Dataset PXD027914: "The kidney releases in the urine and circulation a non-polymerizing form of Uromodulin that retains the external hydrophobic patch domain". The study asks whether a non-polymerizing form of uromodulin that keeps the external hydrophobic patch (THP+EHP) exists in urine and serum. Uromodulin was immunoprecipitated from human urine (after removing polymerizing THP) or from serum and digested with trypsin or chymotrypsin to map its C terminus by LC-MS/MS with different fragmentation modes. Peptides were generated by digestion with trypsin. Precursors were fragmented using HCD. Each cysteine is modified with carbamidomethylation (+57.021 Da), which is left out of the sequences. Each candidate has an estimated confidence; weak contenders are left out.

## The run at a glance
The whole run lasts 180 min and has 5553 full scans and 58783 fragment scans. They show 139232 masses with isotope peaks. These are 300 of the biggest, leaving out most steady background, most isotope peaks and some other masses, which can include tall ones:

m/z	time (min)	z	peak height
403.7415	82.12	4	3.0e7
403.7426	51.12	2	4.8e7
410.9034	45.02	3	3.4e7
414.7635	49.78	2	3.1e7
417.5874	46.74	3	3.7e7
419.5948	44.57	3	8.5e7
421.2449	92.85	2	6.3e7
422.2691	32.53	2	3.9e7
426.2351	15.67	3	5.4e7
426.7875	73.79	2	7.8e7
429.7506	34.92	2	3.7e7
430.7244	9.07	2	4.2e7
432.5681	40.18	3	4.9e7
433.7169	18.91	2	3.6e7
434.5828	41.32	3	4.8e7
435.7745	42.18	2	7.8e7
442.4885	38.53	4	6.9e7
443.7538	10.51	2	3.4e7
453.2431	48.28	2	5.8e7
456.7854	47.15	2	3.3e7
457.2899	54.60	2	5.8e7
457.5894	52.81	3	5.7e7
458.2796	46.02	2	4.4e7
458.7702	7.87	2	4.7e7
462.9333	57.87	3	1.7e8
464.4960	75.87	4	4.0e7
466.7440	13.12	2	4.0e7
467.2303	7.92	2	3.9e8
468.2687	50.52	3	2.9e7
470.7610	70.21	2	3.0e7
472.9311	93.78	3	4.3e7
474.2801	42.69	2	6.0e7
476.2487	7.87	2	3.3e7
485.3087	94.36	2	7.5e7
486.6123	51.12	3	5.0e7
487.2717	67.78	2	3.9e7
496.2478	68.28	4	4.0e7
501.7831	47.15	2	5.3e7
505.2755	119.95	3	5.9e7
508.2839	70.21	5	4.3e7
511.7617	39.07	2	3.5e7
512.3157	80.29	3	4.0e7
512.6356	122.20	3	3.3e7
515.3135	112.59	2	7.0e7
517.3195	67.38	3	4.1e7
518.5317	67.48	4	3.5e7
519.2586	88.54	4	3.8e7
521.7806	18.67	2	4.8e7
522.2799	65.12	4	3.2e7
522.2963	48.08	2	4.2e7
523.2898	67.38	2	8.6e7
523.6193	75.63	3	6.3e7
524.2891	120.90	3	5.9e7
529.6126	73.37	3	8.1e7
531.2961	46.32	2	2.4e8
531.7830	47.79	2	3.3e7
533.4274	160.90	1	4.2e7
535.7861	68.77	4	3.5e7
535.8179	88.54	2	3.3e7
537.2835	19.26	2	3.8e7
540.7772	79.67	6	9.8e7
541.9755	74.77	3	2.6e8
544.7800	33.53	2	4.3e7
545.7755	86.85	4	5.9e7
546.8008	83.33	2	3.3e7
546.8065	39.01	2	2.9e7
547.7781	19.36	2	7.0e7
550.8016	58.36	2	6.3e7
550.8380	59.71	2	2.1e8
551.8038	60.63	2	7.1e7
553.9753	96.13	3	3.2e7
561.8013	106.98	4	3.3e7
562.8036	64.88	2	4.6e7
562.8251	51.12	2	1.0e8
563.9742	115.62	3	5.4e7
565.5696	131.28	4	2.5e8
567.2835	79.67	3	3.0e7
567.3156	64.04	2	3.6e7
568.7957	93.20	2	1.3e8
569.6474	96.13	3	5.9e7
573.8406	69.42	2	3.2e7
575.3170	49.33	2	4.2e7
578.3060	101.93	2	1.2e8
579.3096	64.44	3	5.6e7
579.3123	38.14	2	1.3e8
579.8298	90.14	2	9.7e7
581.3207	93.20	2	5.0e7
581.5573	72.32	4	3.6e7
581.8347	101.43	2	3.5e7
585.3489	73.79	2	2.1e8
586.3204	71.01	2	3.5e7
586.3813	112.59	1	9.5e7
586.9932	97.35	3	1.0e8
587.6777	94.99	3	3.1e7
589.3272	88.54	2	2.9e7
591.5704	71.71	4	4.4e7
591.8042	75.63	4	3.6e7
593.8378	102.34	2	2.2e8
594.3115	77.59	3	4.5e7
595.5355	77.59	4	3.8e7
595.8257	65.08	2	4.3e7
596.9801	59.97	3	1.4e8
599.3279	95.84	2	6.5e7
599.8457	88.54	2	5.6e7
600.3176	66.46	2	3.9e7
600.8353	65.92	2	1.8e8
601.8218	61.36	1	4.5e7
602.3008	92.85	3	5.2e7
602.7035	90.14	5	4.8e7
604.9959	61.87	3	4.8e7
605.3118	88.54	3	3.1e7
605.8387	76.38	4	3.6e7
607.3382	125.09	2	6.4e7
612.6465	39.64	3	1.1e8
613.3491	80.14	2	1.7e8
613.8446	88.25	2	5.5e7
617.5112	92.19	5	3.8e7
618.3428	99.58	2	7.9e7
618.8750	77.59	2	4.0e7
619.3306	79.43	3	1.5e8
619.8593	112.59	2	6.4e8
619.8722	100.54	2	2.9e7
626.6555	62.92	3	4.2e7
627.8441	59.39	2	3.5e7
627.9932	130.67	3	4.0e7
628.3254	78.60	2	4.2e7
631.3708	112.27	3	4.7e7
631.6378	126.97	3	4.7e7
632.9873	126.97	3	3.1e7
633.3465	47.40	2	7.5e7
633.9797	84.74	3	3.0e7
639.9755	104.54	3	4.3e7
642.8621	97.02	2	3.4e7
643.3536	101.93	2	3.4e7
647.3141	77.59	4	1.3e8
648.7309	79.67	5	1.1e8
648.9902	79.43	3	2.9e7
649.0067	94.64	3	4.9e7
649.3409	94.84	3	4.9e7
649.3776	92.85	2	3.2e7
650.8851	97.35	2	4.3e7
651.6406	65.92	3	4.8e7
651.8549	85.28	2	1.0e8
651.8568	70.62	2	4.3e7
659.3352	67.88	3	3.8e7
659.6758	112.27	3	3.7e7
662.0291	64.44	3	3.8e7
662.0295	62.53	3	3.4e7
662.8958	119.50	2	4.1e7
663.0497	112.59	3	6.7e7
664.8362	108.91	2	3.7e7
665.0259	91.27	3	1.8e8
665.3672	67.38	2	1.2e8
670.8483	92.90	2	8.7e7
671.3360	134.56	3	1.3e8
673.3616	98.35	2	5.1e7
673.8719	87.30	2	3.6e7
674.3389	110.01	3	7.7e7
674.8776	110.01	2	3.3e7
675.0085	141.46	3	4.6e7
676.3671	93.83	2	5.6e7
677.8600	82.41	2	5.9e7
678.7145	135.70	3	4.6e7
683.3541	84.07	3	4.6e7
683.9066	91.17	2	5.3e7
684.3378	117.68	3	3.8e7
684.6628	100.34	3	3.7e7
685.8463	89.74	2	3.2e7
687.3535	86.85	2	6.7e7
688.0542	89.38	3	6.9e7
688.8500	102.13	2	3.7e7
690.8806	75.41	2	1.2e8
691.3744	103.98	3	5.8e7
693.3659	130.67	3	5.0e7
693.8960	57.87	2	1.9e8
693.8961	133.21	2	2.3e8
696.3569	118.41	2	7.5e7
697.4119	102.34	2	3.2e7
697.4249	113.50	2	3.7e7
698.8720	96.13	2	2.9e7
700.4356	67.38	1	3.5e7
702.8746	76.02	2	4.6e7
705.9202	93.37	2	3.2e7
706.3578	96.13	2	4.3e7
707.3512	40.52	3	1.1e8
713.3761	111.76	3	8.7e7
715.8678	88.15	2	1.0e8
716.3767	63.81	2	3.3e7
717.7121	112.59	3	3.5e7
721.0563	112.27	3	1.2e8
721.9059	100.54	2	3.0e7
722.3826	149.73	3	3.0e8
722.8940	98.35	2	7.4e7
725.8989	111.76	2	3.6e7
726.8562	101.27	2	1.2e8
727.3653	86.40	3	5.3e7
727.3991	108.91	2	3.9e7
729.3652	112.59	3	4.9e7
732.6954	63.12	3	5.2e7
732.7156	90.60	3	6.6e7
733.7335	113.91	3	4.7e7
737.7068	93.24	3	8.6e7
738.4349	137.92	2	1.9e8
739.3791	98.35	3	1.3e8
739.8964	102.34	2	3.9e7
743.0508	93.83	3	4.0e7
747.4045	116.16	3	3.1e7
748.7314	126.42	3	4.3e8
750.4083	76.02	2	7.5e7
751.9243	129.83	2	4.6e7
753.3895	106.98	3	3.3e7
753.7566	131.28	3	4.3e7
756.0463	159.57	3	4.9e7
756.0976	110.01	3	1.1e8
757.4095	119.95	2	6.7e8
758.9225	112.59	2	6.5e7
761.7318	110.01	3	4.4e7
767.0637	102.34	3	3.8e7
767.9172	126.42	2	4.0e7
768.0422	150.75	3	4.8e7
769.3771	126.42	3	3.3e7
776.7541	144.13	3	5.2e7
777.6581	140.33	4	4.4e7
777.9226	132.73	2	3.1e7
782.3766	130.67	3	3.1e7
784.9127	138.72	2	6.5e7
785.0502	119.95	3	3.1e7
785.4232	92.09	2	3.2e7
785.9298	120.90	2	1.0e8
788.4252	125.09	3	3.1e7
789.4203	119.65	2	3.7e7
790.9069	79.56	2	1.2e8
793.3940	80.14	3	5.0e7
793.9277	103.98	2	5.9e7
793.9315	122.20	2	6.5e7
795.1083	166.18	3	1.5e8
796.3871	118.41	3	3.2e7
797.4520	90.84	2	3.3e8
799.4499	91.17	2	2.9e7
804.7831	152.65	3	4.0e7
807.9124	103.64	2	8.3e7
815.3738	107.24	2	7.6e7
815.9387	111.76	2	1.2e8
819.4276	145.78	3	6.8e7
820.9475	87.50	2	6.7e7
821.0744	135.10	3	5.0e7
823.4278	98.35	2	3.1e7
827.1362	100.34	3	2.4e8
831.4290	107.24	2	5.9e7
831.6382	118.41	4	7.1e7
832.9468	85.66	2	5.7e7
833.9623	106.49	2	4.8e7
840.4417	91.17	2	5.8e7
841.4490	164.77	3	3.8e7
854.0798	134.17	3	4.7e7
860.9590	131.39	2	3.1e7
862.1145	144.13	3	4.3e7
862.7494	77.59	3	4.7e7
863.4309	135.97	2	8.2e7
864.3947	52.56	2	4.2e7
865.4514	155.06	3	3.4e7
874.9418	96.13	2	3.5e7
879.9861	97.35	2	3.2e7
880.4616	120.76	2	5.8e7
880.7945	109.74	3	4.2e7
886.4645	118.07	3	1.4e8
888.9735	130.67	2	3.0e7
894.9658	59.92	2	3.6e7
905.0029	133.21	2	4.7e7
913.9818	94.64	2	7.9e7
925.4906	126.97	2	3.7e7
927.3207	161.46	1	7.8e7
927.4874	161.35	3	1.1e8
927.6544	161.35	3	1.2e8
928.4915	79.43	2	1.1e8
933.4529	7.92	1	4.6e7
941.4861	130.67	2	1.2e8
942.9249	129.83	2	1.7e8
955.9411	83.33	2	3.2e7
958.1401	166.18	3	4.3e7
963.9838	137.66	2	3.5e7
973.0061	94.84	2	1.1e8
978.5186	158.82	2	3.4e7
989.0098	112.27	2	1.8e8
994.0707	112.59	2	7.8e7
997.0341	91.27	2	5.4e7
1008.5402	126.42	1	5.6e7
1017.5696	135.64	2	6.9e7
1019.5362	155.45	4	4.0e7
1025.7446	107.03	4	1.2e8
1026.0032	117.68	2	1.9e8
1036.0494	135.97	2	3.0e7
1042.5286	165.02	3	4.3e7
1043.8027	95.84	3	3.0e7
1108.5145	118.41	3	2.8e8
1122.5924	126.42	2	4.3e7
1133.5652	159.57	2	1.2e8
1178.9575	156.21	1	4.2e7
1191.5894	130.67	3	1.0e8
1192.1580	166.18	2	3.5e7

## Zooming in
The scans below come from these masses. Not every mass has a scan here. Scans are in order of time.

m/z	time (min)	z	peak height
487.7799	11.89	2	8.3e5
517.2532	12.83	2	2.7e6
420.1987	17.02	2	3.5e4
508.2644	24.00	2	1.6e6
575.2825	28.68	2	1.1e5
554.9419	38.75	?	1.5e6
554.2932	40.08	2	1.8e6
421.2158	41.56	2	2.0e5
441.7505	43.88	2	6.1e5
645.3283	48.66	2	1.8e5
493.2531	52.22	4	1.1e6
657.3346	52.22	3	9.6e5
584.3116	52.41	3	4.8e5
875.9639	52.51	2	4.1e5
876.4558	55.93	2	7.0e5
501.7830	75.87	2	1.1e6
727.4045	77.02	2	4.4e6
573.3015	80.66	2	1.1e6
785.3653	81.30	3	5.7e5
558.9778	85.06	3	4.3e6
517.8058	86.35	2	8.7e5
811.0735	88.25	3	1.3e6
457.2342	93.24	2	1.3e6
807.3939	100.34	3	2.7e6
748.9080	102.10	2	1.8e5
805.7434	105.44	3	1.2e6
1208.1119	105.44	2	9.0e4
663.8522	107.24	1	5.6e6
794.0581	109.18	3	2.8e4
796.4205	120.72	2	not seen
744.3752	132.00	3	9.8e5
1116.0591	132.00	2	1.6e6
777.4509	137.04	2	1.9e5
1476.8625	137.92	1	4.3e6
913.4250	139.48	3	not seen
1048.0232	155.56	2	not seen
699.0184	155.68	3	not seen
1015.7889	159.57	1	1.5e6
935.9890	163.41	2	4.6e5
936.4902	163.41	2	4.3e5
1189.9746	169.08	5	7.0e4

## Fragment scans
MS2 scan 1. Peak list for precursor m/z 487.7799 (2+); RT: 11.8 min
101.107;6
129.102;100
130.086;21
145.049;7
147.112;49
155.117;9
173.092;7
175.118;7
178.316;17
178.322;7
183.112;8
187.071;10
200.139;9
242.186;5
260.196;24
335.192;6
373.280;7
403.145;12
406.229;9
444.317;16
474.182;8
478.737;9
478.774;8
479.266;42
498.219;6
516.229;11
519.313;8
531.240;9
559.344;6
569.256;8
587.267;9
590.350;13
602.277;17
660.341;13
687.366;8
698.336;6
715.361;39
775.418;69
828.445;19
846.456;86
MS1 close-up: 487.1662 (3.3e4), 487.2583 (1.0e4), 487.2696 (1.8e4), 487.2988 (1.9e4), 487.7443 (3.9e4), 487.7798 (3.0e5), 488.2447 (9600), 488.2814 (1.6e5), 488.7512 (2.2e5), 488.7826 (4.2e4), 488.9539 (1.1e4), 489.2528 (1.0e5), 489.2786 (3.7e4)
Explained peaks:
147.11	y1
260.20	y2
373.28	y3
444.32	y4
559.34	y5
775.42	y7
846.46	y8
200.14	b2
531.24	b5
602.28	b6
715.36	b7
828.45	b8
129.10	y1-H2O
130.09	y1-NH3
242.19	y2-H2O
183.11	b2-NH3
698.34	b7-NH3
101.11	a1
687.37	a7
478.77	prec-H2O^2
479.27	prec-NH3^2
187.07	int(DA)
403.15	int(ASED)
Hits: {"KASEDALLK": "99%"}
Further peaks fit a co-eluting peptide: EAGEALATSK (2+, m/z 488.75): y3 335.19, y4 406.23, y5 519.31, y6 590.35

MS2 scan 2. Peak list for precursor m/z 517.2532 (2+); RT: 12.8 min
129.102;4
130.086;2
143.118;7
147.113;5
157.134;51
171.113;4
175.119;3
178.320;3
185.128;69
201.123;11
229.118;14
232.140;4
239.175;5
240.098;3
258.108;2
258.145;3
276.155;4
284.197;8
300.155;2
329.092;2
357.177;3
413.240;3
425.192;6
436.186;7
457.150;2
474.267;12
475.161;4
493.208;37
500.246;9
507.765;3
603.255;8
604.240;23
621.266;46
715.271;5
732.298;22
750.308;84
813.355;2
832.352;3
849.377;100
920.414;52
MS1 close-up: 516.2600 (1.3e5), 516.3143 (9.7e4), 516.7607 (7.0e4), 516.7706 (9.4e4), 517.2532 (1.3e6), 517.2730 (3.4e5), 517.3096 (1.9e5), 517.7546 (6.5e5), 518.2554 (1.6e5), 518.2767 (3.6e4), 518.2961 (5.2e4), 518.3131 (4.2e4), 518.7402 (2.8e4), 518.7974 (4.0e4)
Explained peaks:
147.11	y1
276.16	y2
436.19	y3
493.21	y4
621.27	y5
750.31	y6
849.38	y7
425.19	y7^2
920.41	y8
185.13	b2
284.20	b3
413.24	b4
129.10	y1-H2O
130.09	y1-NH3
258.15	y2-H2O
603.26	y5-H2O
604.24	y5-NH3
732.30	y6-H2O
832.35	y7-NH3
157.13	a2
143.12	int(AV-CO)
171.11	int(AV)
201.12	int(VE-CO)
229.12	int(VE)
240.10	int(EQ-H2O)
258.11	int(EQ)
300.16	int(AVE)
357.18	int(VEQ)
475.16	int(EQGC)
Hits: {"LAVEQGCEK": "99%"}

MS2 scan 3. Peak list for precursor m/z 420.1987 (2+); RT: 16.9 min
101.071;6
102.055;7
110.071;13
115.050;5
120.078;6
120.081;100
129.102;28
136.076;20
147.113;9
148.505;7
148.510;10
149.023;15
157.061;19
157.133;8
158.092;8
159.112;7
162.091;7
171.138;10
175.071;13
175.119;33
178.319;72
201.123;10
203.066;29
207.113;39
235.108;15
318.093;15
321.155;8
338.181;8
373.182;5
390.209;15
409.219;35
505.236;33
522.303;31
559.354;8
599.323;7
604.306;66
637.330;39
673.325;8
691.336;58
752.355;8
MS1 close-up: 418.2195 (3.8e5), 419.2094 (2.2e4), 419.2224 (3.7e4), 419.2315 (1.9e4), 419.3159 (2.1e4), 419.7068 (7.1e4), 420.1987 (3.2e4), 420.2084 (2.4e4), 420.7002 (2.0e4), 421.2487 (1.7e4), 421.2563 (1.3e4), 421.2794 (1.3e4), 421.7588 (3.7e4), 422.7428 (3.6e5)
Explained peaks:
175.12	y1
338.18	y2
409.22	y3
522.30	y4
637.33	y5
752.36	y6
203.07	b2
318.09	b3
158.09	y1-NH3
321.16	y2-NH3
175.07	a2
136.08	imm(Y)
Hits: {"SDDLAYR": "99%"}

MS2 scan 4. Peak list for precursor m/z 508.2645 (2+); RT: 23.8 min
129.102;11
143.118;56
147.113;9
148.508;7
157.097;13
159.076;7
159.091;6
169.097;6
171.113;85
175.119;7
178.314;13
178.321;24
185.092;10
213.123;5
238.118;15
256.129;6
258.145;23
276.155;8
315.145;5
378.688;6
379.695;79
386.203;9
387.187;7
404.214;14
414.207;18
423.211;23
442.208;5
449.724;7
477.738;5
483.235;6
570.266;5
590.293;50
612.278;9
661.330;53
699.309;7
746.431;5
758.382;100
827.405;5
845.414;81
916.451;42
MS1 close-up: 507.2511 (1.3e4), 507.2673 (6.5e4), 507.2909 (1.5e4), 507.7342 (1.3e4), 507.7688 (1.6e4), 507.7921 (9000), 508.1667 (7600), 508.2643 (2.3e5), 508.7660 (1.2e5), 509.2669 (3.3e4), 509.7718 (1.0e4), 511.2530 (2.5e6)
Explained peaks:
147.11	y1
276.16	y2
404.21	y3
590.29	y4
661.33	y5
758.38	y6
379.70	y6^2
845.41	y7
423.21	y7^2
916.45	y8
171.11	b2
258.15	b3
129.10	y1-H2O
386.20	y3-H2O
387.19	y3-NH3
827.41	y7-H2O
414.21	y7-H2O^2
449.72	y8-H2O^2
143.12	a2
157.10	int(SP-CO)
159.08	int(AS)
169.10	int(PA)
185.09	int(SP)
238.12	int(ASP-H2O)
256.13	int(ASP)
315.15	int(WQ)
442.21	int(SPAW)
483.24	int(PAWQ)
612.28	int(PAWQE)
159.09	imm(W)
Hits: {"VASPAWQEK": "99%"}

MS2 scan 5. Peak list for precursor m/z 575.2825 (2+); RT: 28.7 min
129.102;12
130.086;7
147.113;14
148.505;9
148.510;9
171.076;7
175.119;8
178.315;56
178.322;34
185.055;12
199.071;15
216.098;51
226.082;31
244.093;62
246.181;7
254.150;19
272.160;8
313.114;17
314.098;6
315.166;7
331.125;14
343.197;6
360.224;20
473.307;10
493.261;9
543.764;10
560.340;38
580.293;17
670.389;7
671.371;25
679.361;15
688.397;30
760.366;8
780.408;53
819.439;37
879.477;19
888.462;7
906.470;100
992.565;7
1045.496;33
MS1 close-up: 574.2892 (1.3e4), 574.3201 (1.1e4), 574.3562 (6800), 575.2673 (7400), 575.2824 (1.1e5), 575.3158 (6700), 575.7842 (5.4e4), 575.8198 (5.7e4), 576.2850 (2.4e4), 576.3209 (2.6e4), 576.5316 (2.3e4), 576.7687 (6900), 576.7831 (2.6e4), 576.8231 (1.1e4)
Explained peaks:
147.11	y1
246.18	y2
360.22	y3
473.31	y4
560.34	y5
688.40	y6
819.44	y7
906.47	y8
244.09	b2
331.13	b3
129.10	y1-H2O
130.09	y1-NH3
343.20	y3-NH3
272.16	y5-NH3^2
670.39	y6-H2O
671.37	y6-NH3
888.46	y8-H2O
226.08	b2-H2O
313.11	b3-H2O
314.10	b3-NH3
216.10	a2
315.17	int(SLN)
Hits: {"NESMQSLNVK": "99%"}

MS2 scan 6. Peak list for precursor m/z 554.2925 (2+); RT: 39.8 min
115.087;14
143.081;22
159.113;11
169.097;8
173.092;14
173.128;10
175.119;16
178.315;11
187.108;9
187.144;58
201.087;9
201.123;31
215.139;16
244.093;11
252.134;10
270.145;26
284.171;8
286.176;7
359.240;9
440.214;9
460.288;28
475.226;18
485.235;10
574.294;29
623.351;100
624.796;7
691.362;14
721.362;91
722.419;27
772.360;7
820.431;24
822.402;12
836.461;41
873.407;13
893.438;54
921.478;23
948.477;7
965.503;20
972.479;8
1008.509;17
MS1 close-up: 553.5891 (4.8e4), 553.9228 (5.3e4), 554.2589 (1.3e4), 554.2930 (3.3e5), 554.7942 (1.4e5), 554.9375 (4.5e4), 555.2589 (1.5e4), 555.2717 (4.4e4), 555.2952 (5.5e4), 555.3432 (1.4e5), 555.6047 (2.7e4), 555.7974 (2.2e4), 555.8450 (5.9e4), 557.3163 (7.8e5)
Explained peaks:
175.12	y1
359.24	y3
460.29	y4
623.35	y5
722.42	y6
836.46	y7
965.50	y8
143.08	b2
485.24	b5
948.48	y8-NH3
115.09	a2
286.18	int(TAI)
Hits: {"AAENVYTAIR": "90%", "AAENVYTALR": "10%"}
I/L variants: identical fragment masses.

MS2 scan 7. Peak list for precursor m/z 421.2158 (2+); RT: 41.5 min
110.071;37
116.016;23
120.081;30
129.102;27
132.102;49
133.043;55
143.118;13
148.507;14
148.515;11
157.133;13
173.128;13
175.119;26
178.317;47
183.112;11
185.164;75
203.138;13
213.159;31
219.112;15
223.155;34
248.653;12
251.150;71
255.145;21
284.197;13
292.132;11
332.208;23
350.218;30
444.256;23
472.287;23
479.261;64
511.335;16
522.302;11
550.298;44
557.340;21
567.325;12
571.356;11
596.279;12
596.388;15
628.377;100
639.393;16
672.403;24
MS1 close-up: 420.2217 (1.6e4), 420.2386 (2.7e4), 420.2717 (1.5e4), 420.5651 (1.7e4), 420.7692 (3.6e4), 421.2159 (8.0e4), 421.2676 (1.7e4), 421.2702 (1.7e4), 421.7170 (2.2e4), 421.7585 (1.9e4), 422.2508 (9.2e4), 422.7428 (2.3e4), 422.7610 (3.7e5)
Explained peaks:
132.10	y1
292.13	y2
251.15	b2
350.22	b3
479.26	b4
550.30	b5
332.21	b3-H2O
223.16	a2
522.30	a5
110.07	imm(H)
133.04	imm(C(cam))
Hits: {"HLVEACL": "35%", "HLVEACI": "35%", "HIVEACI": "15%", "HIVEACL": "15%"}
I/L variants: identical fragment masses.
Further peaks fit a co-eluting peptide: LVALTAPR (2+, m/z 420.77): y1 175.12, b2 213.16, b3 284.20, y4 444.26, y5 557.34, y6 628.38

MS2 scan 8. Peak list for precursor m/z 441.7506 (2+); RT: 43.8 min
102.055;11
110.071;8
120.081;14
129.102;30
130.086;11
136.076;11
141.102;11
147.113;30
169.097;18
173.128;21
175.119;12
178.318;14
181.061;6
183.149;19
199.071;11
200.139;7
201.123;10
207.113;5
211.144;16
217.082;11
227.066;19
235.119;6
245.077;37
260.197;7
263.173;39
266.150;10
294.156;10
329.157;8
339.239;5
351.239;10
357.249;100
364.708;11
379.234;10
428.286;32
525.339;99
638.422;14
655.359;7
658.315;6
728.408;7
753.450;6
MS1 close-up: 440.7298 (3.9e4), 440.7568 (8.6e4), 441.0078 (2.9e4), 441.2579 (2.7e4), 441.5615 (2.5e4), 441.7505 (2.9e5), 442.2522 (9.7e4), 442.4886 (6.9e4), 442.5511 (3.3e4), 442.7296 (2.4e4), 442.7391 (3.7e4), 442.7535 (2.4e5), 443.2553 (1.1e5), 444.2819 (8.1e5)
Explained peaks:
147.11	y1
260.20	y2
357.25	y3
428.29	y4
525.34	y5
263.17	y5^2
638.42	y6
753.45	y7
245.08	b2
129.10	y1-H2O
130.09	y1-NH3
339.24	y3-H2O
227.07	b2-H2O
102.06	a1
217.08	a2
141.10	int(PA-CO)
169.10	int(PA)
183.15	int(LP-CO)
211.14	int(LP)
266.15	int(PAP)
379.23	int(LPAP)
Hits: {"EDLPAPIK": "99%"}

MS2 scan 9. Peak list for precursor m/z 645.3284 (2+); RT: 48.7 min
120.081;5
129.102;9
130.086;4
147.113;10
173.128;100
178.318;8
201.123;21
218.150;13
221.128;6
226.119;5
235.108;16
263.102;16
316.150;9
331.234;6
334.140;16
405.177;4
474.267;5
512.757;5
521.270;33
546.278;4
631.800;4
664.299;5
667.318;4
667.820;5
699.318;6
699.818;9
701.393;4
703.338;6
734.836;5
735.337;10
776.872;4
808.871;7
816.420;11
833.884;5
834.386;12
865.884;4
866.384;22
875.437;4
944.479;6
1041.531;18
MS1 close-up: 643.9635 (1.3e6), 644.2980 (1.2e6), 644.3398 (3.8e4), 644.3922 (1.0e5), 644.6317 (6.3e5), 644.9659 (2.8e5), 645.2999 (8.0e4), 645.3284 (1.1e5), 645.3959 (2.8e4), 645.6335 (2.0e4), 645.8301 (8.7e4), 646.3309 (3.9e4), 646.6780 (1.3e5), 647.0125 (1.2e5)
Explained peaks:
474.27	y4
701.39	y6
816.42	y7
944.48	y8
1041.53	y9
521.27	y9^2
512.76	y9-NH3^2
221.13	a2
120.08	imm(F)
Hits: {"FTPQDQVGIER": "99%"}

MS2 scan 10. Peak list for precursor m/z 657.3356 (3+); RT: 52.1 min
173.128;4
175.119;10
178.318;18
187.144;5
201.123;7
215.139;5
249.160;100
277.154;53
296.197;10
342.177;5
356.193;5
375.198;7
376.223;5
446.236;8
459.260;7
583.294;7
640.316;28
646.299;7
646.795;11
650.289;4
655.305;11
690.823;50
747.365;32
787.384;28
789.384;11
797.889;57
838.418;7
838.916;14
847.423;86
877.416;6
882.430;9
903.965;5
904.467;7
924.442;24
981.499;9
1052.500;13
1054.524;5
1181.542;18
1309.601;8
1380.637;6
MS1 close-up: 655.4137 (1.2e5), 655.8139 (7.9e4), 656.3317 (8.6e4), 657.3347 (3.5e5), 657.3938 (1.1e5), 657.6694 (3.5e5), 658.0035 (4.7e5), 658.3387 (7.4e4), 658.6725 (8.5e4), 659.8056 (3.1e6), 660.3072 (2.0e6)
Explained peaks:
175.12	y1
375.20	y3
446.24	y4
583.29	y5
640.32	y6
787.38	y7
924.44	y8
1052.50	y9
1181.54	y10
1309.60	y11
655.31	y11^2
1380.64	y12
690.82	y12^2
747.37	y13^2
797.89	y14^2
847.42	y15^2
903.97	y16^2
277.15	b2
376.22	b3
646.30	y11-H2O^2
646.80	y11-NH3^2
838.42	y15-H2O^2
838.92	y15-NH3^2
459.26	b4-H2O
249.16	a2
173.13	int(VT-CO)
187.14	int(TL-CO)
201.12	int(VT)
215.14	int(TL)
904.47	y16^2+i
Hits: {"YIVTLAQEQHFGHAAER": "99%"}

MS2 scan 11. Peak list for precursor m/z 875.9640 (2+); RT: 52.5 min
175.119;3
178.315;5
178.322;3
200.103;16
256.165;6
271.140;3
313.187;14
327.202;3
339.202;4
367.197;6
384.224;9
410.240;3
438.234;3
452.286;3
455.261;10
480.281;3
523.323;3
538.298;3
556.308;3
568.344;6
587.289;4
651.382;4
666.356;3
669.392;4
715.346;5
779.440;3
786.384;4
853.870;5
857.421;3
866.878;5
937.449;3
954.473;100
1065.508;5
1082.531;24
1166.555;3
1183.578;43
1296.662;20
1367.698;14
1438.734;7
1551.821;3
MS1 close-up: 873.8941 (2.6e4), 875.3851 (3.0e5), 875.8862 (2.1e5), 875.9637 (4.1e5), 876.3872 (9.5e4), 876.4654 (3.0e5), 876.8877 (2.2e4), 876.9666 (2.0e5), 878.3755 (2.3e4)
Explained peaks:
175.12	y1
587.29	y6
715.35	y7
786.38	y8
857.42	y9
954.47	y10
1082.53	y11
1183.58	y12
1296.66	y13
1367.70	y14
1438.73	y15
1551.82	y16
200.10	b2
313.19	b3
384.22	b4
455.26	b5
568.34	b6
669.39	b7
937.45	y10-NH3
1065.51	y11-NH3
1166.56	y12-NH3
367.20	b4-NH3
438.23	b5-NH3
651.38	b7-H2O
779.44	b8-H2O
256.17	int(LAA)
271.14	int(AAQ)
Hits: {"AQLAALTQPAAQSGNGPR": "99%"}

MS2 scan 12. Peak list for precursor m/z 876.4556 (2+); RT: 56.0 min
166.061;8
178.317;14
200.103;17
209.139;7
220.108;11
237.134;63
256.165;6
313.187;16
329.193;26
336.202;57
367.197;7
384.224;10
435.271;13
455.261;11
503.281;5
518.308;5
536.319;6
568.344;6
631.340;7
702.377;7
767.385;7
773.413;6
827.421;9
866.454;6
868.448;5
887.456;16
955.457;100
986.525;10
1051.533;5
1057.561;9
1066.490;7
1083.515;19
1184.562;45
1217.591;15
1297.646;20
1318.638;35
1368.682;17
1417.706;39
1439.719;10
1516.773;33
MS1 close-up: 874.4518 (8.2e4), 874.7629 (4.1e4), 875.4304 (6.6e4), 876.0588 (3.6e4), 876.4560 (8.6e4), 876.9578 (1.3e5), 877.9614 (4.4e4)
Relative to scan 11, this peptide measures about 0.98 Da heavier. Shared peaks include scan 11's b2, b3, b4, b5 and b6. Moved by the same mass: that scan's y10 to 955.46, y11 to 1083.52, y12 to 1184.56, y13 to 1297.65, y14 to 1368.68.
Explained peaks:
329.19	y3
955.46	y10
1083.52	y11
1184.56	y12
1297.65	y13
1368.68	y14
1439.72	y15
200.10	b2
313.19	b3
384.22	b4
455.26	b5
568.34	b6
1066.49	y11-NH3
367.20	b4-NH3
256.17	int(LAA)
Hits: {"AQLAALTQPAAQSGN[Deamidated]GPR": "80%"}

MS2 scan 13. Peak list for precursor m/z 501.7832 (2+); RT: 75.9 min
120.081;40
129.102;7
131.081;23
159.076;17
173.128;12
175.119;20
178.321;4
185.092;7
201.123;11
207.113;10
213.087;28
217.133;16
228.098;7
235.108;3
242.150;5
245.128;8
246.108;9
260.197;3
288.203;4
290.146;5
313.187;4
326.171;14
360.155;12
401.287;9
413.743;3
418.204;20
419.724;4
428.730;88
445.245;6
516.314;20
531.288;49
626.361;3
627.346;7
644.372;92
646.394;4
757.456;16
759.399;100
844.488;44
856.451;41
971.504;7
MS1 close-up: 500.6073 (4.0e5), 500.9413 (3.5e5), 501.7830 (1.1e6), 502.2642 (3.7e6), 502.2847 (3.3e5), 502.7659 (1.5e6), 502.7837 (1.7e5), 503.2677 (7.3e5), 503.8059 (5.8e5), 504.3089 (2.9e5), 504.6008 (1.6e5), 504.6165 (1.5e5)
Explained peaks:
175.12	y1
288.20	y2
401.29	y3
516.31	y4
644.37	y5
757.46	y6
844.49	y7
159.08	b2
246.11	b3
626.36	y5-H2O
627.35	y5-NH3
413.74	y7-H2O^2
228.10	b3-H2O
131.08	a2
Hits: {"SASLQDLLR": "99%"}

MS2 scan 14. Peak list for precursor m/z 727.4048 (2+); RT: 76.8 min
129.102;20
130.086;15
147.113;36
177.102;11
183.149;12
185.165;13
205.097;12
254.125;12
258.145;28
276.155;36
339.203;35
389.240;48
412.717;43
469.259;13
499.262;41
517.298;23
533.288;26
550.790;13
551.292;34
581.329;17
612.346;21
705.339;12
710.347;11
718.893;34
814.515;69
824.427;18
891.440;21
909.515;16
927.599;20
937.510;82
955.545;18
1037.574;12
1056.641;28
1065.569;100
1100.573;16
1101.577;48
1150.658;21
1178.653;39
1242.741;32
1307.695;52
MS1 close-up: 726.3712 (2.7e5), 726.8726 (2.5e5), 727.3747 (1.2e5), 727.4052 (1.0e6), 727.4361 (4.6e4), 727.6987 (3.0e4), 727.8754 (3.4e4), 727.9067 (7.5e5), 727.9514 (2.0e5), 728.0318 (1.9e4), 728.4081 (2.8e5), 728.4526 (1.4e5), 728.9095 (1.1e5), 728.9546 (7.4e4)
Explained peaks:
147.11	y1
276.16	y2
389.24	y3
517.30	y4
955.55	y8
499.26	b4
612.35	b5
824.43	b7
412.72	b7^2
937.51	b8
469.26	b8^2
1065.57	b9
533.29	b9^2
1178.65	b10
1307.70	b11
129.10	y1-H2O
130.09	y1-NH3
258.15	y2-H2O
254.13	b2-NH3
710.35	b6-NH3
909.52	a8
1037.57	a9
1150.66	a10
718.89	prec-NH3^2
339.20	int(PLQ)
581.33	int(PLQLE)
Hits: {"NRLDIDPLQLEK": "50%", "NRIDIDPLQLEK": "50%"}
I/L variants: identical fragment masses.

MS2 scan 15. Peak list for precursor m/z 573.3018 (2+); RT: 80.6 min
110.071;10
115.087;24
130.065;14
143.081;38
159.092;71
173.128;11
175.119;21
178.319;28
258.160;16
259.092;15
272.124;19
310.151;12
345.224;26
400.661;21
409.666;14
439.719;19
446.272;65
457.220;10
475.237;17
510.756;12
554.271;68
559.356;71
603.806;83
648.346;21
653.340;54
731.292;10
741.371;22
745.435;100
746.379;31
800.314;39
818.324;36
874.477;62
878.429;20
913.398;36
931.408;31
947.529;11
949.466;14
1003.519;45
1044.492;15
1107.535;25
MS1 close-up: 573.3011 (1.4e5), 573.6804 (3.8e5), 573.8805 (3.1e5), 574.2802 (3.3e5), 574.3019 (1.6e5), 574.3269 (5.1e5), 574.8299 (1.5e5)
Explained peaks:
175.12	y1
345.22	y3
446.27	y4
559.36	y5
745.44	y6
874.48	y7
1003.52	y8
143.08	b2
272.12	b3
115.09	a2
259.09	int(EE)
159.09	imm(W)
Hits: {"AAEEWLTGLR": "99%"}

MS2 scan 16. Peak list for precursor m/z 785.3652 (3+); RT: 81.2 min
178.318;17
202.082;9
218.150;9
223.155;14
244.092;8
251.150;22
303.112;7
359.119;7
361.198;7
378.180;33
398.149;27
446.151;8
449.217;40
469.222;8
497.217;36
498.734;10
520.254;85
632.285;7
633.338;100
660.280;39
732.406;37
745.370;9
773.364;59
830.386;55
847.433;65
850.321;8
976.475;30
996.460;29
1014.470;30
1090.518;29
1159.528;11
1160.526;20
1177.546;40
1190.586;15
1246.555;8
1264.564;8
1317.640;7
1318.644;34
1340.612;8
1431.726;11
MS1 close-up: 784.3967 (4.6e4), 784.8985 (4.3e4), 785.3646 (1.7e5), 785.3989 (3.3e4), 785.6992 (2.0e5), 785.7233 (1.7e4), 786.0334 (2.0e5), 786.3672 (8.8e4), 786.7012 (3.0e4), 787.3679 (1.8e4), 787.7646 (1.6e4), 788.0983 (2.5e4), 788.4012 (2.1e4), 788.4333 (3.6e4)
Explained peaks:
218.15	y2
378.18	y3
449.22	y4
520.25	y5
633.34	y6
732.41	y7
847.43	y8
976.48	y9
1090.52	y10
1340.61	y12
398.15	b3
497.22	b4
660.28	b5
773.36	b6
830.39	b7
1014.47	b9
1264.56	b11
1160.53	y11-NH3
996.46	b9-H2O
498.73	b9-H2O^2
1159.53	b10-H2O
1246.56	b11-H2O
469.22	a4
632.29	a5
745.37	a6
1177.55	prec^2
202.08	int(SN)
244.09	int(NE)
303.11	int(AAC)
359.12	int(NED)
446.15	int(SNED)
Hits: {"MEHVYLGPSYSNEDVIAACAK": "99%"}

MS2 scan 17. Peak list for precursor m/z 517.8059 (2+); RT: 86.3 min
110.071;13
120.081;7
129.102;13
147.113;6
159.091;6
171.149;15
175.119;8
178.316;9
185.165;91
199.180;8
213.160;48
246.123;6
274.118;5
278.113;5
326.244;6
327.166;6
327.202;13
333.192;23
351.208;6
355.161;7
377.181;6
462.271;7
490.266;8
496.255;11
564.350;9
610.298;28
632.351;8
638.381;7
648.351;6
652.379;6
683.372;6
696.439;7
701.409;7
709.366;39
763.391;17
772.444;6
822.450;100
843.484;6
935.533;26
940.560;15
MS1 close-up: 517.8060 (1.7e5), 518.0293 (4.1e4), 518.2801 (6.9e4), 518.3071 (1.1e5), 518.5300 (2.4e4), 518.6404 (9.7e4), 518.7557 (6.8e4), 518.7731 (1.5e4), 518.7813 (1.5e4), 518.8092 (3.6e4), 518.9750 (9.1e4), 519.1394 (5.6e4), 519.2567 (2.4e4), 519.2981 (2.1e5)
Explained peaks:
147.11	y1
333.19	y2
496.26	y3
610.30	y4
709.37	y5
822.45	y6
935.53	y7
213.16	b2
326.24	b3
129.10	y1-H2O
185.17	a2
278.11	int(NY)
327.20	int(LVN)
377.18	int(VNY)
490.27	int(LVNY)
159.09	imm(W)
Hits: {"VLLVNYWK": "99%"}
Further peaks fit a co-eluting peptide: VVLDNYHSGIQAAHYLLR (4+, m/z 518.03): y1 175.12, y4 564.35, y5 701.41, y6 772.44, y7 843.48

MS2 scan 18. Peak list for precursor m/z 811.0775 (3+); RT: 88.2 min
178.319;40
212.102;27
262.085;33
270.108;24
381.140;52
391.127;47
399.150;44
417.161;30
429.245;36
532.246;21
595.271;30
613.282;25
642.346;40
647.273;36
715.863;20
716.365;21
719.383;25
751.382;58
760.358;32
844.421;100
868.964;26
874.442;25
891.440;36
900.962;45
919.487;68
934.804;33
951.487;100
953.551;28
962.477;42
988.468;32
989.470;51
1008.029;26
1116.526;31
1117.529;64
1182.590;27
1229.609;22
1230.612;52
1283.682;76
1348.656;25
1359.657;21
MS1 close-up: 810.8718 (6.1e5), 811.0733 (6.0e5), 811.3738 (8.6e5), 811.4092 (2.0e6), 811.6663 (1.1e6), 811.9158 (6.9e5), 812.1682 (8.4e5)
Explained peaks:
429.25	y4
1283.68	y11
642.35	y11^2
715.86	y12^2
751.38	y13^2
844.42	y14^2
900.96	y15^2
951.49	y16^2
1008.03	y17^2
417.16	b4
719.38	y13-CH4SO^2
868.96	y15-CH4SO^2
919.49	y16-CH4SO^2
270.11	b3-H2O
399.15	b4-H2O
613.28	b6-H2O
716.37	y12^2+i
Hits: {"EGTEITLWAM[Oxidation]PVQRPYNPNAK": "90%"}
Further peaks fit a co-eluting peptide: M[Oxidation]NELQDLLDNNER (2+, m/z 810.37): b2 262.09, b3 391.13, y4 532.25, y5 647.27, y6 760.36, y8 988.47, y9 1116.53, y10 1229.61

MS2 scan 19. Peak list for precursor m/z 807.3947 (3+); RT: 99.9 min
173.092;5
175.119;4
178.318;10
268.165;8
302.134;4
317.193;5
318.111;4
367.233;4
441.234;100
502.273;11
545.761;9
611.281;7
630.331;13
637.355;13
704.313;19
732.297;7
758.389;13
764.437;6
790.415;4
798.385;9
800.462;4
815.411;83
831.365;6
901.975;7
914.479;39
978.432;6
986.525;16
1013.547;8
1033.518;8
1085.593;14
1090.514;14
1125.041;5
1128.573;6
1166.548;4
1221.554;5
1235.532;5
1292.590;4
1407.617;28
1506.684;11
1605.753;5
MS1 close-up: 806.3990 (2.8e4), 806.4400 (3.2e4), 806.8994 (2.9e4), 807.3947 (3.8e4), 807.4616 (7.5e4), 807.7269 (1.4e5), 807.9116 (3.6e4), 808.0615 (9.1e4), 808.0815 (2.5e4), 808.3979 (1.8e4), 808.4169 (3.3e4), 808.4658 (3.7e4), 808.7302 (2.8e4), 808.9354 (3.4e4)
Explained peaks:
175.12	y1
317.19	y3
502.27	y5
630.33	y6
758.39	y7
815.41	y8
914.48	y9
1013.55	y10
1128.57	y11
173.09	b2
302.13	b3
1090.51	b9
545.76	b9^2
1221.55	b10
611.28	b10^2
1292.59	b11
1407.62	b12
704.31	b12^2
1506.68	b13
1605.75	b14
798.39	y8-NH3
318.11	int(MAD)
Hits: {"TAEQFVREEMADVVGQQNAAAR": "99%"}

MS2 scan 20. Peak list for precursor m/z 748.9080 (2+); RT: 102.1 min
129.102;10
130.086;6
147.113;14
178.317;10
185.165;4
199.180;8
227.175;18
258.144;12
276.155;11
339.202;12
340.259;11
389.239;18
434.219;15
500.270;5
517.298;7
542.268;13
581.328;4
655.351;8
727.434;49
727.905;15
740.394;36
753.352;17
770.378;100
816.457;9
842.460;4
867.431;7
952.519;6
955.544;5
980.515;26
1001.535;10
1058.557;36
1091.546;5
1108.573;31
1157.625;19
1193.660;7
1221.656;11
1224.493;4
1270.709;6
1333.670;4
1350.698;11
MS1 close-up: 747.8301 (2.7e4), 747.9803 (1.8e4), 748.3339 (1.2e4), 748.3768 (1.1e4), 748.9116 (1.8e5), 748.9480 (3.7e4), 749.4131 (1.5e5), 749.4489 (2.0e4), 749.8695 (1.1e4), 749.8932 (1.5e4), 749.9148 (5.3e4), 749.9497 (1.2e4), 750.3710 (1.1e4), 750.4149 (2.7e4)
Explained peaks:
147.11	y1
276.16	y2
389.24	y3
517.30	y4
727.43	y6
842.46	y7
955.54	y8
542.27	b4
655.35	b5
770.38	b6
867.43	b7
434.22	b7^2
980.52	b8
1108.57	b9
1221.66	b10
1350.70	b11
129.10	y1-H2O
130.09	y1-NH3
258.14	y2-H2O
500.27	y4-NH3
753.35	b6-NH3
1091.55	b9-NH3
1333.67	b11-NH3
952.52	a8
1193.66	a10
740.39	prec-NH3^2
339.20	int(PLQ)
581.33	int(PLQLE)
Hits: {"[Carbamyl]-NRLDIDPLQLEK": "40%", "[Carbamyl]-NRIDIDPLQLEK": "40%"}
I/L variants: identical fragment masses.

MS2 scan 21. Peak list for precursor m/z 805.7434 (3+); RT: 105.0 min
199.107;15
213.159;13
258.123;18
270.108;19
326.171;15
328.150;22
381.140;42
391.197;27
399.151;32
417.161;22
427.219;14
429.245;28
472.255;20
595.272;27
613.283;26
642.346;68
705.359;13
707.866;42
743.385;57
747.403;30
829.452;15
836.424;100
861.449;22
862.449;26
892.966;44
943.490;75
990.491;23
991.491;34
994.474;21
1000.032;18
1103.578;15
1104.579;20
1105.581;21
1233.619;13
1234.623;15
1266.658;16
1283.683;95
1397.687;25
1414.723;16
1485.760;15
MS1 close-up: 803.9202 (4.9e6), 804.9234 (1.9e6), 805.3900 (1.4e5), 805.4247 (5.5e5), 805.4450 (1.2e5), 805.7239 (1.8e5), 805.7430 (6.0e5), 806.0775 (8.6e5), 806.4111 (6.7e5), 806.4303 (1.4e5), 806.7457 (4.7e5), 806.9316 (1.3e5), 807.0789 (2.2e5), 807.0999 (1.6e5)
Against scan 18, the neutral mass is about 16.00 Da lighter. Recurring here: that scan's b4, y4, y11 and y11^2. Shifted by that mass, divided by the ion's charge: that scan's y12^2 to 707.87, y13^2 to 743.39, y14^2 to 836.42, y15^2 to 892.97, y16^2 to 943.49.
Explained peaks:
429.25	y4
1283.68	y11
642.35	y11^2
1414.72	y12
707.87	y12^2
1485.76	y13
743.39	y13^2
836.42	y14^2
892.97	y15^2
943.49	y16^2
1000.03	y17^2
417.16	b4
1266.66	y11-NH3
1397.69	y12-NH3
270.11	b3-H2O
399.15	b4-H2O
613.28	b6-H2O
258.12	int(WA)
472.26	int(TLWA)
Hits: {"EGTEITLWAMPVQRPYNPNAK": "90%"}

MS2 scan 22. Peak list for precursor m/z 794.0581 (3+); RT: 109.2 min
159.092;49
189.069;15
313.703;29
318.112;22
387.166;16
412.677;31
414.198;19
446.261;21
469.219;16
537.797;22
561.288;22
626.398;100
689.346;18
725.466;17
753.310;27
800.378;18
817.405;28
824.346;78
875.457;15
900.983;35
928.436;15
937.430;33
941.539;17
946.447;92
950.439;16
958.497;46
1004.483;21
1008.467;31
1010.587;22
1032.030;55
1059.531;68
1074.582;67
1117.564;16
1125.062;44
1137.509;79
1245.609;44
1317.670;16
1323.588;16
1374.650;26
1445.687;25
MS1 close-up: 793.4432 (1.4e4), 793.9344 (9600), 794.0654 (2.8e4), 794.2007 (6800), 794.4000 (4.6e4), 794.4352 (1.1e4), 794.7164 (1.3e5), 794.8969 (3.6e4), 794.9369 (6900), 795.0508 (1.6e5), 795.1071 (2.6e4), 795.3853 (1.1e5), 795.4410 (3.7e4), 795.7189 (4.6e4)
Explained peaks:
626.40	y6
313.70	y6^2
725.47	y7
941.54	y9
900.98	y16^2
958.50	y17^2
1032.03	y18^2
1125.06	y20^2
189.07	b2
318.11	b3
950.44	b8
Hits: {"MGEFDTIRPYNDSEVPAVLAR": "90%"}
Further peaks fit a co-eluting peptide: AHCANAQALAEWLEQQDGIEK (3+, m/z 794.71): y4 446.26, y5 561.29, y6 689.35, b7 753.31, y7 817.41, b8 824.35, b9 937.43, y8 946.45, b10 1008.47, y9 1059.53, b11 1137.51, y10 1245.61, b12 1323.59, y11 1374.65, y12 1445.69

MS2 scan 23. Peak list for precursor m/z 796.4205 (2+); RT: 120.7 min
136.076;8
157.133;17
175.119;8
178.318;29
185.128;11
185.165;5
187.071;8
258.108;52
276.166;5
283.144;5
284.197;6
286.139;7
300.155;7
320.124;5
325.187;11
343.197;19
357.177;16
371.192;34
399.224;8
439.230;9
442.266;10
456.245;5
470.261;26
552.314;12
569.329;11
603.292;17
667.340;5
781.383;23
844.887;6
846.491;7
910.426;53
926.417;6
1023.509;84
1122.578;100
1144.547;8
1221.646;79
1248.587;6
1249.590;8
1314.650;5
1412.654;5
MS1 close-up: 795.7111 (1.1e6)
Explained peaks:
175.12	y1
276.17	y2
439.23	y3
552.31	y4
667.34	y5
781.38	y6
910.43	y7
1023.51	y8
1122.58	y9
1221.65	y10
187.07	b2
258.11	b3
371.19	b4
470.26	b5
569.33	b6
343.20	a4
442.27	a5
157.13	int(AI-CO)
185.13	int(AI)
284.20	int(AIV)
300.16	int(DAI)
357.18	int(LEN)
399.22	int(DAIV)
456.25	int(VLEN)
136.08	imm(Y)
Hits: {"ADAIVVLENDLYTR": "50%", "ADALVVLENDLYTR": "50%"}
I/L variants: identical fragment masses.

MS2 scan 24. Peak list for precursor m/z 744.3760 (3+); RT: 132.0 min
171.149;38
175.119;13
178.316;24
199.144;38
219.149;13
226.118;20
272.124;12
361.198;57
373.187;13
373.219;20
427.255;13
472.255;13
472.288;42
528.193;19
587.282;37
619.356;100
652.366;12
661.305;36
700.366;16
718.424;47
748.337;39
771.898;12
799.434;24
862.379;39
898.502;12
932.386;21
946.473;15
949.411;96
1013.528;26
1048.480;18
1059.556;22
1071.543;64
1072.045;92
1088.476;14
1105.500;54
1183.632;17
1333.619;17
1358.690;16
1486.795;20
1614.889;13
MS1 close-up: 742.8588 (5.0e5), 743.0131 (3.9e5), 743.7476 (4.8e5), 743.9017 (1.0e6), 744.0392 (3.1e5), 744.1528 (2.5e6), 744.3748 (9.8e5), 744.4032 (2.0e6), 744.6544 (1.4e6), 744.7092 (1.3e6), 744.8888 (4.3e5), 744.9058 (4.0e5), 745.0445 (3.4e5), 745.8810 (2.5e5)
Explained peaks:
175.12	y1
361.20	y2
661.31	y5
748.34	y6
862.38	y7
949.41	y8
1048.48	y9
1105.50	y10
1333.62	y12
199.14	b2
427.26	b4
652.37	b6
799.43	b7
898.50	b8
1013.53	b9
1183.63	b11
932.39	y8-NH3
1088.48	y10-NH3
171.15	a2
226.12	int(PQ)
373.19	int(PQF)
472.26	int(PQFV)
587.28	int(PQFVD)
700.37	int(PQFVDI)
Hits: {"VVLDPQFVDIGVSNSGQDWR": "99%"}
Further peaks fit a co-eluting peptide: SYGNRPVTALLSNLKPDAEDIVFVTPR (4+, m/z 743.90): y3 373.22, y4 472.29, y5 619.36, y6 718.42, b9 946.47, b10 1059.56, y12 1358.69, b14 1486.80, b15 1614.89

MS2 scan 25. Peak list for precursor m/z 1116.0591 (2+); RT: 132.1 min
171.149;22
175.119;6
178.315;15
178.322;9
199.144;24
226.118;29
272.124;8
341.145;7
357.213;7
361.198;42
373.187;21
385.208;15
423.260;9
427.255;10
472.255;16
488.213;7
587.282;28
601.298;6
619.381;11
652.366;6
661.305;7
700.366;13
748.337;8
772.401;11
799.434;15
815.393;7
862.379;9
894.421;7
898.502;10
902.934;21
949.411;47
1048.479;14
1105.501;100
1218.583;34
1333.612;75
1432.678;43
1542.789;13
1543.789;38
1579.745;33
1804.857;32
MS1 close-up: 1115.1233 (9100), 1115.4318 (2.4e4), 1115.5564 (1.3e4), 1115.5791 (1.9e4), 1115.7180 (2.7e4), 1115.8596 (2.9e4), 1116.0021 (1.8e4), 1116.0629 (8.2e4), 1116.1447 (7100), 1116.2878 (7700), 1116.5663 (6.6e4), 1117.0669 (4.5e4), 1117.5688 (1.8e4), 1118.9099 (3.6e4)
Same neutral mass as scan 24, at another charge and at about the same time. The peaks in common include that scan's y2, y5, y6, y7, y8, y9, y10 and y12.
Explained peaks:
175.12	y1
361.20	y2
661.31	y5
748.34	y6
862.38	y7
949.41	y8
1048.48	y9
1105.50	y10
1218.58	y11
1333.61	y12
1432.68	y13
1579.75	y14
1804.86	y16
902.93	y16^2
199.14	b2
427.26	b4
652.37	b6
799.43	b7
898.50	b8
894.42	y16-NH3^2
171.15	a2
226.12	int(PQ)
341.15	int(DPQ)
357.21	int(IGVS)
373.19	int(PQF)
385.21	int(VDIG)
472.26	int(PQFV)
488.21	int(DPQF)
587.28	int(PQFVD)
700.37	int(PQFVDI)
Hits: {"VVLDPQFVDIGVSNSGQDWR": "99%"}

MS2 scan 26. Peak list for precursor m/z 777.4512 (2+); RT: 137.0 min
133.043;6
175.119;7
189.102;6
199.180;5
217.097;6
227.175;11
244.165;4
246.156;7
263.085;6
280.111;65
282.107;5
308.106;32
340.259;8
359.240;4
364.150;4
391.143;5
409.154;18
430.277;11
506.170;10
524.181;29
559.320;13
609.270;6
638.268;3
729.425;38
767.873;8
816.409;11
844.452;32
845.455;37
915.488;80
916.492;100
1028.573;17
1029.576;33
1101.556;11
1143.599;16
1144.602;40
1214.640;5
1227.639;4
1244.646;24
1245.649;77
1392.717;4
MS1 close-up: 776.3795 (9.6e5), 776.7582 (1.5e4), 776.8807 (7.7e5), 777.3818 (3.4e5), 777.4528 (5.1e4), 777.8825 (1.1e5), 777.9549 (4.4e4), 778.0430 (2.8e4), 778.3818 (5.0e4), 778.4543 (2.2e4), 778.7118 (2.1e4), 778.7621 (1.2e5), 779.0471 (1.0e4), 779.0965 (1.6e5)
Explained peaks:
244.17	y2
816.41	y8
1101.56	y10
1214.64	y11
227.18	b2
340.26	b3
199.18	a2
Hits: {"ILLLWVGEGSIEPK": "90%"}
Further peaks fit a co-eluting peptide: CFTDIADGIEALAR (2+, m/z 776.38): y1 175.12, y2 246.16, b2 308.11, y3 359.24, b3 409.15, y4 430.28, b4 524.18, y5 559.32, y7 729.43, y8 844.45, y9 915.49, y10 1028.57, y11 1143.60, y12 1244.65

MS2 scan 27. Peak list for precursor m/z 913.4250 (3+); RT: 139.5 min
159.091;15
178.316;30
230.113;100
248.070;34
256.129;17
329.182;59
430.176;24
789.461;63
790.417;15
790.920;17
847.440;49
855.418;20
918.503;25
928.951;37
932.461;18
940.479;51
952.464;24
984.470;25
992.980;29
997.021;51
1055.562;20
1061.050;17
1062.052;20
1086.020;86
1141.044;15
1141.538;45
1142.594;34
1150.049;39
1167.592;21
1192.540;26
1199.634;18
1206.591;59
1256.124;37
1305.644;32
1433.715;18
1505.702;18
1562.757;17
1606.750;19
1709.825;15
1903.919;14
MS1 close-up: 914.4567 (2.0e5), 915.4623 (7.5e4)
Explained peaks:
932.46	y8
1192.54	y10
1505.70	y13
1606.75	y14
1903.92	y17
952.46	y17^2
248.07	b2
430.18	b4-H2O
Hits: {"SCVTINCPSLTAELMESELFGHSR": "90%"}
Further peaks fit a co-eluting peptide: TQVLQWQFFEQYSHEPYIAVAR (3+, m/z 914.12): b2 230.11, b3 329.18, y7 789.46, y8 918.50, y9 1055.56, y10 1142.59, y12 1433.72, y13 1562.76, y14 1709.83

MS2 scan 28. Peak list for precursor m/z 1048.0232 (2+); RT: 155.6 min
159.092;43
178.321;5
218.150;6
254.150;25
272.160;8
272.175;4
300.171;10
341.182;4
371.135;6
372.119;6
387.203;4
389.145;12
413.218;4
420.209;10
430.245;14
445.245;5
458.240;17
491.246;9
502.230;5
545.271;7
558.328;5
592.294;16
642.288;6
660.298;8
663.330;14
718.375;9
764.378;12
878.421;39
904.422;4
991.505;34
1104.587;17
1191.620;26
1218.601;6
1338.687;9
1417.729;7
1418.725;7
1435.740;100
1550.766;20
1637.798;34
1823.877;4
Explained peaks:
218.15	y2
420.21	y4
491.25	y5
592.29	y6
663.33	y7
764.38	y8
878.42	y9
991.51	y10
1104.59	y11
1191.62	y12
1338.69	y13
1435.74	y14
718.38	y14^2
1550.77	y15
1637.80	y16
1823.88	y17
272.16	b3
458.24	b4
545.27	b5
660.30	b6
904.42	b8
1417.73	y14-H2O
1418.73	y14-NH3
254.15	b3-H2O
642.29	b6-H2O
430.25	a4
272.18	int(LW-CO)
300.17	int(LW)
371.14	int(WSD-H2O)
387.20	int(SLW)
389.15	int(WSD)
445.25	int(PFSL)
502.23	int(LWSD)
558.33	int(PFSLI)
159.09	imm(W)
Hits: {"ASLWSDPFSLINTATASDAK": "99%"}

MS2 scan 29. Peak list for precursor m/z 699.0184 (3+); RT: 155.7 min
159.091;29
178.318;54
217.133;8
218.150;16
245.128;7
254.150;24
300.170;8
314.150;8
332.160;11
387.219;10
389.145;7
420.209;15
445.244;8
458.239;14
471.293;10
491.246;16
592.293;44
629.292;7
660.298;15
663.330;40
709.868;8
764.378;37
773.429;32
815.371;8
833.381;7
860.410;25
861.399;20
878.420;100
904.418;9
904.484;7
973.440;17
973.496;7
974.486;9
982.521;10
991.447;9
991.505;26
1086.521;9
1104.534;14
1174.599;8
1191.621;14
The same neutral mass as scan 28, in a different charge state and at about the same time. Recurring here: scan 28's y4, y5, y6, y7, y8, y9, y10 and y12.
Explained peaks:
218.15	y2
420.21	y4
491.25	y5
592.29	y6
663.33	y7
764.38	y8
878.42	y9
991.51	y10
1191.62	y12
458.24	b4
660.30	b6
904.42	b8
991.45	b9
1104.53	b10
860.41	y9-H2O
861.40	y9-NH3
973.50	y10-H2O
974.49	y10-NH3
1174.60	y12-NH3
709.87	y14-NH3^2
254.15	b3-H2O
973.44	b9-H2O
1086.52	b10-H2O
217.13	int(PF-CO)
245.13	int(PF)
300.17	int(LW)
314.15	int(PFS-H2O)
332.16	int(PFS)
389.15	int(WSD)
445.24	int(PFSL)
159.09	imm(W)
Hits: {"ASLWSDPFSLINTATASDAK": "99%"}

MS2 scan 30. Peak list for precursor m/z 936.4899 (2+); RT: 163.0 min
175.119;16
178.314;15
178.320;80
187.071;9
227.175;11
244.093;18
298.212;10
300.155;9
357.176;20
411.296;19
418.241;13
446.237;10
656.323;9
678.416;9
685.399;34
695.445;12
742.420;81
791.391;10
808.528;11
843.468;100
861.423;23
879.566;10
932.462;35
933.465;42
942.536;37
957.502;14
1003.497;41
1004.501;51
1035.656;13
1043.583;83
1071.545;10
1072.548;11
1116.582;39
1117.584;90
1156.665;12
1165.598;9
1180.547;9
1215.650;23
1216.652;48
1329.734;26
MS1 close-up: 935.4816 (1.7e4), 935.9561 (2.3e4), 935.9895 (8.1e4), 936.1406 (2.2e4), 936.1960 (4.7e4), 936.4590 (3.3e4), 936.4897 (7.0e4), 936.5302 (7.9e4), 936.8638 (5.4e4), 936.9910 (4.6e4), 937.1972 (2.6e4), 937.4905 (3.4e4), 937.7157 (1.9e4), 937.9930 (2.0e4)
Explained peaks:
175.12	y1
446.24	y4
861.42	y8
932.46	y9
1003.50	y10
1116.58	y11
1215.65	y12
187.07	b2
300.16	b3
656.32	b6
933.47	y9+i
1004.50	y10+i
1117.58	y11+i
1216.65	y12+i
Hits: {"GELNELVLAAACIAGVDR with an M+1 precursor": "50%", "GEINELVLAAACIAGVDR with an M+1 precursor": "50%"}
I/L variants: identical fragment masses.

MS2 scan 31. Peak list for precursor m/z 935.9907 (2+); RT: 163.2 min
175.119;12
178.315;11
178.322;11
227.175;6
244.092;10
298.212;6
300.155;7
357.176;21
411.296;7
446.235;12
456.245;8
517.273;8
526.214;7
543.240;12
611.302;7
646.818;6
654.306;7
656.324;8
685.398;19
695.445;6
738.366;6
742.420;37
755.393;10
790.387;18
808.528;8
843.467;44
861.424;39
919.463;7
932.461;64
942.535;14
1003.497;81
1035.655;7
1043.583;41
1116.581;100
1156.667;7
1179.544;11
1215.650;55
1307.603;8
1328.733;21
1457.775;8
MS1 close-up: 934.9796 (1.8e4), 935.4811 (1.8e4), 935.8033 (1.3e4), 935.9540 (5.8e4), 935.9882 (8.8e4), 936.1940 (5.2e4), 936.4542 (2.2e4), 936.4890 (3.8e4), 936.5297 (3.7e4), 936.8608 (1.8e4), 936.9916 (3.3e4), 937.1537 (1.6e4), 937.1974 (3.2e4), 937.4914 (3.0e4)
Explained peaks:
175.12	y1
446.24	y4
517.27	y5
790.39	y7
861.42	y8
932.46	y9
1003.50	y10
1116.58	y11
1215.65	y12
1328.73	y13
1457.78	y14
300.16	b3
543.24	b5
656.32	b6
755.39	b7
526.21	b5-NH3
738.37	b7-NH3
244.09	int(NE)
357.18	int(ELN)
456.25	int(NELV)
Hits: {"GELNELVLAAACIAGVDR": "40%", "GEINELVLAAACIAGVDR": "40%", "GEINEIVLAAACIAGVDR": "15%"}
I/L variants: identical fragment masses.

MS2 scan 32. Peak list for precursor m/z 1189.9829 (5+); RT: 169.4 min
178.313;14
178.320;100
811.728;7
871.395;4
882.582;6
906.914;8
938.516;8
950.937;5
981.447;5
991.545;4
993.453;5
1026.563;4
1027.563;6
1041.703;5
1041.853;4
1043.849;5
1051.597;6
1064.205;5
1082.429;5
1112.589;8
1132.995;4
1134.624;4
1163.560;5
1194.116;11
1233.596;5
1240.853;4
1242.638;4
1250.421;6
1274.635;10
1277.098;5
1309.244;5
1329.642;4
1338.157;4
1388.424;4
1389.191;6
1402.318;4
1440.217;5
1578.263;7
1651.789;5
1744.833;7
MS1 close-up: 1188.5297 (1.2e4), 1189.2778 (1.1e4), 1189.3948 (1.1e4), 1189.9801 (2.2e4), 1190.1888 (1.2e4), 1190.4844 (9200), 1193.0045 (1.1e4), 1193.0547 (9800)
Explained peaks: none made
Hits: no peptide assigned

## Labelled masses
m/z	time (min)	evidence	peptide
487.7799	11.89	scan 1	KASEDALLK
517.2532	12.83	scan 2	LAVEQGCEK
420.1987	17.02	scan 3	SDDLAYR
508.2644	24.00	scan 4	VASPAWQEK
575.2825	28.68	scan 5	NESMQSLNVK
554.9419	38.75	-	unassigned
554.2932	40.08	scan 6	AAENVYTAIR
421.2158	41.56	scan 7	HLVEACL (I or L uncertain)
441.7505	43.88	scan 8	EDLPAPIK
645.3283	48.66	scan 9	FTPQDQVGIER
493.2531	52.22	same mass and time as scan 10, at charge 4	YIVTLAQEQHFGHAAER
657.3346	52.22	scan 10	YIVTLAQEQHFGHAAER
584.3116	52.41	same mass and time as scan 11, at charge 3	AQLAALTQPAAQSGNGPR
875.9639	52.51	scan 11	AQLAALTQPAAQSGNGPR
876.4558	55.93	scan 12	AQLAALTQPAAQSGN[Deamidated]GPR (uncertain)
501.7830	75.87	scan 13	SASLQDLLR
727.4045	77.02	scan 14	NRLDIDPLQLEK (I or L uncertain)
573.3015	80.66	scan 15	AAEEWLTGLR
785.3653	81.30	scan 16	MEHVYLGPSYSNEDVIAACAK
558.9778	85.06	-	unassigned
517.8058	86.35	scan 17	VLLVNYWK
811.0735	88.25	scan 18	EGTEITLWAM[Oxidation]PVQRPYNPNAK
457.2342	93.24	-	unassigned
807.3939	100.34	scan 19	TAEQFVREEMADVVGQQNAAAR
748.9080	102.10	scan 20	[Carbamyl]-NRLDIDPLQLEK (only a guess)
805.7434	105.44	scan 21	EGTEITLWAMPVQRPYNPNAK
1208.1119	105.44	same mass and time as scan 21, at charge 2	EGTEITLWAMPVQRPYNPNAK
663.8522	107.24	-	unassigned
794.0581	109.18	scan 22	MGEFDTIRPYNDSEVPAVLAR
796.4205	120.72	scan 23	ADAIVVLENDLYTR (I or L uncertain)
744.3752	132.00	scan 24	VVLDPQFVDIGVSNSGQDWR
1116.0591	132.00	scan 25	VVLDPQFVDIGVSNSGQDWR
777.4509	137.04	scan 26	ILLLWVGEGSIEPK
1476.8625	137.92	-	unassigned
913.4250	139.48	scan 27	SCVTINCPSLTAELMESELFGHSR
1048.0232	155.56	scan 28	ASLWSDPFSLINTATASDAK
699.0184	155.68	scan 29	ASLWSDPFSLINTATASDAK
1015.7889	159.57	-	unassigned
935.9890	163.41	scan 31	GELNELVLAAACIAGVDR (I or L uncertain)
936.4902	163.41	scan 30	GELNELVLAAACIAGVDR with an M+1 precursor (I or L uncertain)
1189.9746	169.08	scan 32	unassigned